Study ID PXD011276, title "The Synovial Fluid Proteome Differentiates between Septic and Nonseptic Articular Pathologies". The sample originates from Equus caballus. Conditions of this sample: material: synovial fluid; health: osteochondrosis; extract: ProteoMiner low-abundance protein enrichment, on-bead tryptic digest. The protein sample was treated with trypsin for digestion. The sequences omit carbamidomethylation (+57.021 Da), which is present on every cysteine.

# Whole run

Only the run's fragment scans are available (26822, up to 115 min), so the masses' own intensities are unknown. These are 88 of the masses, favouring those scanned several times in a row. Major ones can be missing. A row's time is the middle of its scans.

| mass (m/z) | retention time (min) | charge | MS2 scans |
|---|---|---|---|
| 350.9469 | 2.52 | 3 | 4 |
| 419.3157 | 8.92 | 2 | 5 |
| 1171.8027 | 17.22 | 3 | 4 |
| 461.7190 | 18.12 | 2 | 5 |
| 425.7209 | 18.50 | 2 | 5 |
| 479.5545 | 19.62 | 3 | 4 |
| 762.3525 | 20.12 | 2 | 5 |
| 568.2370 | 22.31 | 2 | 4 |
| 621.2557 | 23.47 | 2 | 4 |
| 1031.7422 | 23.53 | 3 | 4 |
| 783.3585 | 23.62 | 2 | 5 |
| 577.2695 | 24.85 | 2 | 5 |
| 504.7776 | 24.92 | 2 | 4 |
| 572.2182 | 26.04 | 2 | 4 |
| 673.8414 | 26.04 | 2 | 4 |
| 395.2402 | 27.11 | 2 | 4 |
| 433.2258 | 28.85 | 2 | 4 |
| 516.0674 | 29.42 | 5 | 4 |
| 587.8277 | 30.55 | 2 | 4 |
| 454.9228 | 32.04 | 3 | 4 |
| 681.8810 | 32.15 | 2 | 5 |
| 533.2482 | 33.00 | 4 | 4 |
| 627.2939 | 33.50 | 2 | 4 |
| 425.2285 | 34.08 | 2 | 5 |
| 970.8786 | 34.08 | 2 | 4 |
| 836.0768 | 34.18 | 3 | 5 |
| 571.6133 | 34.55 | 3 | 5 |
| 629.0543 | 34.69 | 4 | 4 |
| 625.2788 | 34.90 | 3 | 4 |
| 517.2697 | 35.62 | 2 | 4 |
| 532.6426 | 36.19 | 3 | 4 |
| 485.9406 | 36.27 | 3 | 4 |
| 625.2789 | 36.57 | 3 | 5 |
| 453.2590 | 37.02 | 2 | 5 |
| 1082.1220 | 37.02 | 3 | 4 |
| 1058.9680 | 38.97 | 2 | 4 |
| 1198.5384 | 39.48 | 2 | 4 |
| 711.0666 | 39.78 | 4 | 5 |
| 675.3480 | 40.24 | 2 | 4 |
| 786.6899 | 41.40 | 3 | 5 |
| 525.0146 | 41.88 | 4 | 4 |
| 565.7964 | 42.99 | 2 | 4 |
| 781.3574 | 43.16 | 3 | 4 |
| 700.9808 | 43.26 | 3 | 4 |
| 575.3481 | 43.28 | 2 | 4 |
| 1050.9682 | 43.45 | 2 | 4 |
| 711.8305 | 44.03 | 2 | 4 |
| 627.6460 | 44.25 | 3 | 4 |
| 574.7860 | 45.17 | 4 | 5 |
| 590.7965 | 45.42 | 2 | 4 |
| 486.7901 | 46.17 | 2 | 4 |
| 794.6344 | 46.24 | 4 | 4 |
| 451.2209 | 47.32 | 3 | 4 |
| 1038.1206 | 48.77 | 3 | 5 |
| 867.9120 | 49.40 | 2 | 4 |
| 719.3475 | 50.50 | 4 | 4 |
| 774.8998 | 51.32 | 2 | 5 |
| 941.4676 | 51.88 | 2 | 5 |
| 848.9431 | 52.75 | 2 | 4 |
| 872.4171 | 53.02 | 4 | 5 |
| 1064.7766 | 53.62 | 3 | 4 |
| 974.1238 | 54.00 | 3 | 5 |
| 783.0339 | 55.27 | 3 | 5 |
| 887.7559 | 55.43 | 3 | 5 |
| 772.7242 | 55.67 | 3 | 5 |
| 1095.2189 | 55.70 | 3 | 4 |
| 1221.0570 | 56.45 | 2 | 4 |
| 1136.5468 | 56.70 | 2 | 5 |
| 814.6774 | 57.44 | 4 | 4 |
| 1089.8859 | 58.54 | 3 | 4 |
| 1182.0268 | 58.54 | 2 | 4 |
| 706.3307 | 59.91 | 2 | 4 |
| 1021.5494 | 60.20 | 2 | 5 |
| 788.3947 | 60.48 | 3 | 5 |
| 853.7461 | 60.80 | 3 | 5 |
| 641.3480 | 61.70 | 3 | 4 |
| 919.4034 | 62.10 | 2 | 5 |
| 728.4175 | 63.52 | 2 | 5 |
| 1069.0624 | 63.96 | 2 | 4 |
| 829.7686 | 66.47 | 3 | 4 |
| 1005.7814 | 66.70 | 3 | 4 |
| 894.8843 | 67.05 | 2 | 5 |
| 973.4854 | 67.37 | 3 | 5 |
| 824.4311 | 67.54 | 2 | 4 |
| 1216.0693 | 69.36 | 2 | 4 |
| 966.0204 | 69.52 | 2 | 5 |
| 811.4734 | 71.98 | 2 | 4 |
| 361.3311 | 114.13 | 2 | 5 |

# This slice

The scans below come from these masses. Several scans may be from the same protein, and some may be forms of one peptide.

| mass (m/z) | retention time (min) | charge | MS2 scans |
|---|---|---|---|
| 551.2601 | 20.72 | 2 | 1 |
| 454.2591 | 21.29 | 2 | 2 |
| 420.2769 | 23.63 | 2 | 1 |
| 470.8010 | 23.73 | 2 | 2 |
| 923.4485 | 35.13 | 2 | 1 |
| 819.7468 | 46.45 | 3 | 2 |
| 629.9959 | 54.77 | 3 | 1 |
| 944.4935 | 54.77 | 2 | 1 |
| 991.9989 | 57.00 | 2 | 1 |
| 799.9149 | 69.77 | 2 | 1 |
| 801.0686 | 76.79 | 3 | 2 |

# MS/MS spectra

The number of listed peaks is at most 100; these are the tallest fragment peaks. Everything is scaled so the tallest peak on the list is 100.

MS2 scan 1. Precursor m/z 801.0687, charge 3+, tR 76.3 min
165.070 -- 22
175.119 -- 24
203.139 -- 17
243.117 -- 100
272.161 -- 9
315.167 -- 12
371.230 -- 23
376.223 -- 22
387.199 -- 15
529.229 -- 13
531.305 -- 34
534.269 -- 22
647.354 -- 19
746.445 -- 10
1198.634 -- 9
What it could be:
* NSLLGM[+15.9949]EGANSIFSGFLLFPDR (confidence 90%)
Source protein: Adiponectin A (C1QB, F7BUV8)
Labelled peaks:
175.119  y1
315.167  b3
371.230  internal SLLG
387.199  y3
534.269  y4
647.354  y5
1198.634  y10

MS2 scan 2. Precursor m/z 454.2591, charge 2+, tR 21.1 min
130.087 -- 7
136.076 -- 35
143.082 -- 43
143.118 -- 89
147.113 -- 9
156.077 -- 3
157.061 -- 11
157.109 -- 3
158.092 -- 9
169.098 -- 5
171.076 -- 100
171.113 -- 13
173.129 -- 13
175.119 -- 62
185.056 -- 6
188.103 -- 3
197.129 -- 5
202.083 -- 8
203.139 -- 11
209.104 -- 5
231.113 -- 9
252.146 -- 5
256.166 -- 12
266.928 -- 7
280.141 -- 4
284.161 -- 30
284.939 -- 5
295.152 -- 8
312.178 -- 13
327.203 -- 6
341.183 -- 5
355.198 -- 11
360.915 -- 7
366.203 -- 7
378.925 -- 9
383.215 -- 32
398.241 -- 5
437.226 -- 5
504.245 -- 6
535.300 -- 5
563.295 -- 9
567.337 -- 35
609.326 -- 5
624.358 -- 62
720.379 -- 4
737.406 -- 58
What it could be:
* GLP[+15.9949]GLAAHR (confidence 90%)
Source protein: Adiponectin A (C1QB, F7BUV8)
Labelled peaks:
143.082  internal AA
143.118  a2
157.109  y1-H2O
158.092  y1-NH3
171.076  internal P[+15.9949]G
171.113  b2
175.119  y1
209.104  internal AH
256.166  a3
280.141  internal AAH
284.161  b3
295.152  y2-NH3
312.178  y2
341.183  b4
355.198  internal P[+15.9949]GLA
383.215  y3
437.226  y4-NH3
563.295  internal P[+15.9949]GLAAH
567.337  y5
624.358  y6
720.379  y7-NH3
737.406  y7

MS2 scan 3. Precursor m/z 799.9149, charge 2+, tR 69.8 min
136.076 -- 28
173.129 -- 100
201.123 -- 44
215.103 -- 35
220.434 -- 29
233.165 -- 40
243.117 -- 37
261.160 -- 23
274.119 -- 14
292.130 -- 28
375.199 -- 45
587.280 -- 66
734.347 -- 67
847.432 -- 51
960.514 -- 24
What it could be:
* SIFSGFLLFPDREA (confidence 90%)
Source protein: Adiponectin A (C1QB, F7BUV8)
Labelled peaks:
173.129  a2
201.123  b2
233.165  internal IF-CO
261.160  internal IF
274.119  internal FSG-H2O
292.130  internal FSG
375.199  y3
587.280  y5
734.347  y6
847.432  y7
960.514  y8

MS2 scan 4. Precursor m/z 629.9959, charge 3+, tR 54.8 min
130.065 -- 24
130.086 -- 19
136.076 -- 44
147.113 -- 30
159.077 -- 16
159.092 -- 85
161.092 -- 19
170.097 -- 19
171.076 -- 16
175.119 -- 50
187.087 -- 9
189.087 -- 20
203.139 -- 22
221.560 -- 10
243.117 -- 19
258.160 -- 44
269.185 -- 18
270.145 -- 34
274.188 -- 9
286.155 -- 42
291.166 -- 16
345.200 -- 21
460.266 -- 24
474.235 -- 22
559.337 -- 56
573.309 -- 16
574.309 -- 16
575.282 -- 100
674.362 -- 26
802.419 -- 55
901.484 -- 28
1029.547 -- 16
What it could be:
* STVWVSAQQVQDVWVR (confidence 99%)
Source protein: Secreted phosphoprotein 24 (SPP2, F7DIX7)
Labelled peaks:
159.077  internal SA
159.092  W immonium
161.092  a2
171.076  b2-H2O
175.119  y1
189.087  b2
258.160  internal VW-CO
270.145  b3-H2O
274.188  y2
286.155  internal VW
460.266  y3
474.235  b4
559.337  y4
674.362  y5
802.419  y6
901.484  y7
1029.547  y8

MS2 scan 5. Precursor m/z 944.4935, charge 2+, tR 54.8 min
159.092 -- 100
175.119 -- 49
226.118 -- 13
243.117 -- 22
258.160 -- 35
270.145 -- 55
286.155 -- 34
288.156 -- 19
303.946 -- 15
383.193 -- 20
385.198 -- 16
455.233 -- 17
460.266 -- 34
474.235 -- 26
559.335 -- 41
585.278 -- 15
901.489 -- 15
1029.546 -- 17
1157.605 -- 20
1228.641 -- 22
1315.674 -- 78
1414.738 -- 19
Same neutral mass as scan 4, in a different charge state and at about the same time. Recurring here: that scan's b4, y1, y3, y4, y7 and y8.
What it could be:
* STVWVSAQQVQDVWVR (confidence 99%)
Source protein: Secreted phosphoprotein 24 (SPP2, F7DIX7)
Labelled peaks:
159.092  W immonium
175.119  y1
258.160  internal VW-CO
270.145  b3-H2O
286.155  internal VW
288.156  b3
460.266  y3
474.235  b4
559.335  y4
901.489  y7
1029.546  y8
1157.605  y9
1228.641  y10
1315.674  y11
1414.738  y12

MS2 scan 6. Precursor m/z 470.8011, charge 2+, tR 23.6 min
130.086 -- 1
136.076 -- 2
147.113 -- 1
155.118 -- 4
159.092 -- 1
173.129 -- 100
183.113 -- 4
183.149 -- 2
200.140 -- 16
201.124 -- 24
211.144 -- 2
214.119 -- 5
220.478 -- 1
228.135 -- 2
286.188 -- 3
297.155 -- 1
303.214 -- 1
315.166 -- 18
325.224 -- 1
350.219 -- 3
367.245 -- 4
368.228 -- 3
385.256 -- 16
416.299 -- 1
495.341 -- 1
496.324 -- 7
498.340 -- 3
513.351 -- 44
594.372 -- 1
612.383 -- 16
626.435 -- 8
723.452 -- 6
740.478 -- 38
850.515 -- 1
What it could be:
* TVNIPLRK (confidence 99%)
Source protein: Adiponectin A (C1QB, F7BUV8)
Labelled peaks:
130.086  y1-NH3
147.113  y1
173.129  a2
183.113  b2-H2O
183.149  internal IP-CO
200.140  internal NI-CO
201.124  b2
211.144  internal IP
214.119  internal VN
228.135  internal NI
286.188  y2-NH3
297.155  b3-H2O
303.214  y2
315.166  b3
367.245  internal PLR
416.299  y3
495.341  y4-H2O
496.324  y4-NH3
513.351  y4
626.435  y5
723.452  y6-NH3
740.478  y6

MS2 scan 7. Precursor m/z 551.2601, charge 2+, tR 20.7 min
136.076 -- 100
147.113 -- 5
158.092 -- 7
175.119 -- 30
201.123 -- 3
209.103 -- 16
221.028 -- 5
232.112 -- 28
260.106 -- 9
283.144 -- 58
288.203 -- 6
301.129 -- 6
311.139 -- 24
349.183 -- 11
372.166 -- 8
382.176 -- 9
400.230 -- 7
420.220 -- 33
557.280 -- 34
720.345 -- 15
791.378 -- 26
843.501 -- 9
What it could be:
* YFAYHASSR (confidence 99%)
Source protein: Adiponectin A (C1QB, F7BUV8)
Labelled peaks:
136.076  Y immonium
158.092  y1-NH3
175.119  y1
209.103  internal HA
283.144  a2
301.129  internal YH
311.139  b2
349.183  y3
372.166  internal AYH
382.176  b3
420.220  y4
557.280  y5
720.345  y6
791.378  y7

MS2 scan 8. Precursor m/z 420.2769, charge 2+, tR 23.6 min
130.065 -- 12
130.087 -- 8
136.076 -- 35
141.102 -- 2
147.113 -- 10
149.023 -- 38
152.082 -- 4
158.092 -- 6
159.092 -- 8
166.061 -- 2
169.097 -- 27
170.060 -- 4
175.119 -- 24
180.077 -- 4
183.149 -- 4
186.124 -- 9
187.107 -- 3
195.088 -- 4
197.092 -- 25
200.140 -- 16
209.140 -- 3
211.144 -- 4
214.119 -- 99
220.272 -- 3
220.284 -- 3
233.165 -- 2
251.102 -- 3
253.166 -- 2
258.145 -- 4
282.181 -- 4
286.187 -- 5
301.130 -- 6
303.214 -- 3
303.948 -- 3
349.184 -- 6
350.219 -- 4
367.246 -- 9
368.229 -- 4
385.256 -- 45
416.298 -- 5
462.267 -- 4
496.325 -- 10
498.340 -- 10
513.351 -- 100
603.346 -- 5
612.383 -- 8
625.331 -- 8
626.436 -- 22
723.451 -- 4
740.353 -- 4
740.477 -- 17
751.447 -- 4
Relative to scan 6, the neutral mass is about 101.05 Da lighter. The peaks in common include scan 6's y1, y2, y3, y4, y5 and y6. Moved by the same mass: scan 6's b3 to 214.119 (b2 here).
What it could be:
* VNIPLRK (confidence 99%)
Source protein: Adiponectin A (C1QB, F7BUV8)
Labelled peaks:
130.087  y1-NH3
147.113  y1
183.149  internal IP-CO
186.124  a2
197.092  b2-NH3
211.144  internal IP
214.119  b2
286.187  y2-NH3
303.214  y2
367.246  internal PLR
416.298  y3
496.325  y4-NH3
513.351  y4
626.436  y5
723.451  y6-NH3
740.477  y6

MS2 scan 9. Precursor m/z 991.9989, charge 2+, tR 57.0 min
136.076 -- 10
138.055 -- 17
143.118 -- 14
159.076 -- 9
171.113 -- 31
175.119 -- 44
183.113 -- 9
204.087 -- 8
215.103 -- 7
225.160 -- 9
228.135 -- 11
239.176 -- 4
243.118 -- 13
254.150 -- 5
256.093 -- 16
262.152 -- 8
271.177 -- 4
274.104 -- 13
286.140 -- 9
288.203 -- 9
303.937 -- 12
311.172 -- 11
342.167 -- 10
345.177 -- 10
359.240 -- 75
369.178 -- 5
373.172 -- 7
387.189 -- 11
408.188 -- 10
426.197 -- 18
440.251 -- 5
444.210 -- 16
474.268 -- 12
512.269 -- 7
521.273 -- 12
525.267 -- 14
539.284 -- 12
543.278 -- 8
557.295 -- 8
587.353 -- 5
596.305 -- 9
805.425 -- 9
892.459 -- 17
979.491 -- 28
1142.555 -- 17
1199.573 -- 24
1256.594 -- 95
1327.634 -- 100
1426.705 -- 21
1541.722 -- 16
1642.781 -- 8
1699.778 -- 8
What it could be:
* IGLGTDVAGGYSSSMLDAIR (confidence 99%)
Source protein: a variant or close relative of Guanine deaminase (GDA, A0A9L0RZV4)
Labelled peaks:
136.076  Y immonium
143.118  a2
159.076  internal GT
171.113  b2
175.119  y1
215.103  internal DV
228.135  internal GLG
256.093  internal GTD-H2O
271.177  y2-NH3
274.104  internal GTD
286.140  internal DVA
288.203  y2
359.240  y3
373.172  internal GTDV
387.189  internal LGTD
474.268  y4
539.284  b6-H2O
557.295  b6
587.353  y5
805.425  y7
892.459  y8
979.491  y9
1142.555  y10
1199.573  y11
1256.594  y12
1327.634  y13
1426.705  y14
1541.722  y15
1642.781  y16

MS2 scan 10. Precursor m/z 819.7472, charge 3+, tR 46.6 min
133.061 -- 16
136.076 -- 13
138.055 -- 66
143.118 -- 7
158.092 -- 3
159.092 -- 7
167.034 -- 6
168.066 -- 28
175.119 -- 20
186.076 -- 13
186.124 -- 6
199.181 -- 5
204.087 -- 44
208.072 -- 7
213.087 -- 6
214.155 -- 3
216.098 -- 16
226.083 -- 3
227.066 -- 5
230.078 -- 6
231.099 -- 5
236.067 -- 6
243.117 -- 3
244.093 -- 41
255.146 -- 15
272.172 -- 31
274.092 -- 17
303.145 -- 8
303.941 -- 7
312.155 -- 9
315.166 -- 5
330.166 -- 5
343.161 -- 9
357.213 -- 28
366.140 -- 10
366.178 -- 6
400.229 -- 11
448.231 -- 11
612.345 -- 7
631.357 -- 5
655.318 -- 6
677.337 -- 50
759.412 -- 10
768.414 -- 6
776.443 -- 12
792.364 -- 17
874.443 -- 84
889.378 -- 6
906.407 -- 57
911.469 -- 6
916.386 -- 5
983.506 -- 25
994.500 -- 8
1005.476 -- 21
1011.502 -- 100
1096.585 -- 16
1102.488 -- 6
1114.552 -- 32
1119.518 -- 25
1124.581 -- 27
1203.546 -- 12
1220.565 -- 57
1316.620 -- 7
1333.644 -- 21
What it could be:
* DQVIRFDHLITNVNDNYQPR (confidence 99%)
Source protein: Adiponectin A (C1QB, F7BUV8)
Labelled peaks:
136.076  Y immonium
158.092  y1-NH3
175.119  y1
216.098  a2
226.083  b2-H2O
227.066  b2-NH3
230.078  internal ND
244.093  b2
255.146  y2-NH3
272.172  y2
315.166  a3
343.161  b3
366.178  internal DHL
400.229  y3
612.345  b5
677.337  y5
759.412  b6
792.364  y6
874.443  b7
889.378  y7-NH3
906.407  y7
983.506  a8
1005.476  y8
1011.502  b8
1096.585  a9
1102.488  y9-NH3
1119.518  y9
1124.581  b9
1203.546  y10-NH3
1220.565  y10
1316.620  y11-NH3
1333.644  y11

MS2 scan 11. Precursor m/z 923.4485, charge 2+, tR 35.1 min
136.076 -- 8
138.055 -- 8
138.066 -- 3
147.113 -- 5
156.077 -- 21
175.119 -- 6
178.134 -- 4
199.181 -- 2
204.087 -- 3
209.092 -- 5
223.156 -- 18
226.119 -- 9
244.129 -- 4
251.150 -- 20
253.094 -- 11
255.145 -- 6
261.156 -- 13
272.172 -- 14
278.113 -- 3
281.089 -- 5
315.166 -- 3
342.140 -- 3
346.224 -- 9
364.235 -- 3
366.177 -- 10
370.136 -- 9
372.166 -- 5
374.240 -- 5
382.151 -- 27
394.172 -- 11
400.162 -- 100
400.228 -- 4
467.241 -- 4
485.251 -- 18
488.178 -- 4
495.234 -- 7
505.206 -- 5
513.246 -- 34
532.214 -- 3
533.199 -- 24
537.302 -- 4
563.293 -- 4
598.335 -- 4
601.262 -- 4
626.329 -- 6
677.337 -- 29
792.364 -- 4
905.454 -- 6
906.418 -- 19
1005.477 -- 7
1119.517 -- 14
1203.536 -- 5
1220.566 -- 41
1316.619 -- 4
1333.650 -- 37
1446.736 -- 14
Compared with scan 10, this peptide measures about 611.34 Da lighter. The peaks in common include that scan's y2, y3, y5, y6, y8, y9, y10 and y11. Shifted by that mass: scan 10's b8 to 400.162 (b3 here), b9 to 513.246 (b4 here).
What it could be:
* FDHLITNVNDNYQPR (confidence 99%)
Source protein: Adiponectin A (C1QB, F7BUV8)
Labelled peaks:
136.076  Y immonium
175.119  y1
223.156  internal HL-CO
226.119  internal QP
251.150  internal HL
253.094  internal DH
255.145  y2-NH3
272.172  y2
278.113  internal NY
315.166  internal TNV
364.235  internal HLI
366.177  internal DHL
372.166  a3
382.151  b3-H2O
400.162  b3
400.228  y3
485.251  a4
495.234  b4-H2O
513.246  b4
563.293  y4
598.335  a5
626.329  b5
677.337  y5
792.364  y6
1005.477  y8
1119.517  y9
1203.536  y10-NH3
1220.566  y10
1316.619  y11-NH3
1333.650  y11
1446.736  y12

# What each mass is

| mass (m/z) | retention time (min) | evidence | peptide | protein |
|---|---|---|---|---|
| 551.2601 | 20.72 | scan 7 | YFAYHASSR | C1QB |
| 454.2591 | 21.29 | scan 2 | GLP[+15.9949]GLAAHR | C1QB |
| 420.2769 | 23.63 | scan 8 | VNIPLRK | C1QB |
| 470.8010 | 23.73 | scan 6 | TVNIPLRK | C1QB |
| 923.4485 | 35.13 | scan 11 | FDHLITNVNDNYQPR | C1QB |
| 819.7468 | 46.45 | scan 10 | DQVIRFDHLITNVNDNYQPR | C1QB |
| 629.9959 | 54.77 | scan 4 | STVWVSAQQVQDVWVR | SPP2 |
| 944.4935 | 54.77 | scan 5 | STVWVSAQQVQDVWVR | SPP2 |
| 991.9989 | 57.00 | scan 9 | IGLGTDVAGGYSSSMLDAIR | a variant or close relative of GDA |
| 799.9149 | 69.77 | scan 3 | SIFSGFLLFPDREA | C1QB |
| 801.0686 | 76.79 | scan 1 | NSLLGM[+15.9949]EGANSIFSGFLLFPDR | C1QB |

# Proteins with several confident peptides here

- Scans 1, 2, 3, 6, 7, 8, 10 and 11: 8 peptides of Adiponectin A (C1QB, F7BUV8). These scans cover residues 62-70, 128-155, 168-176 and 229-252 of its 252 residues.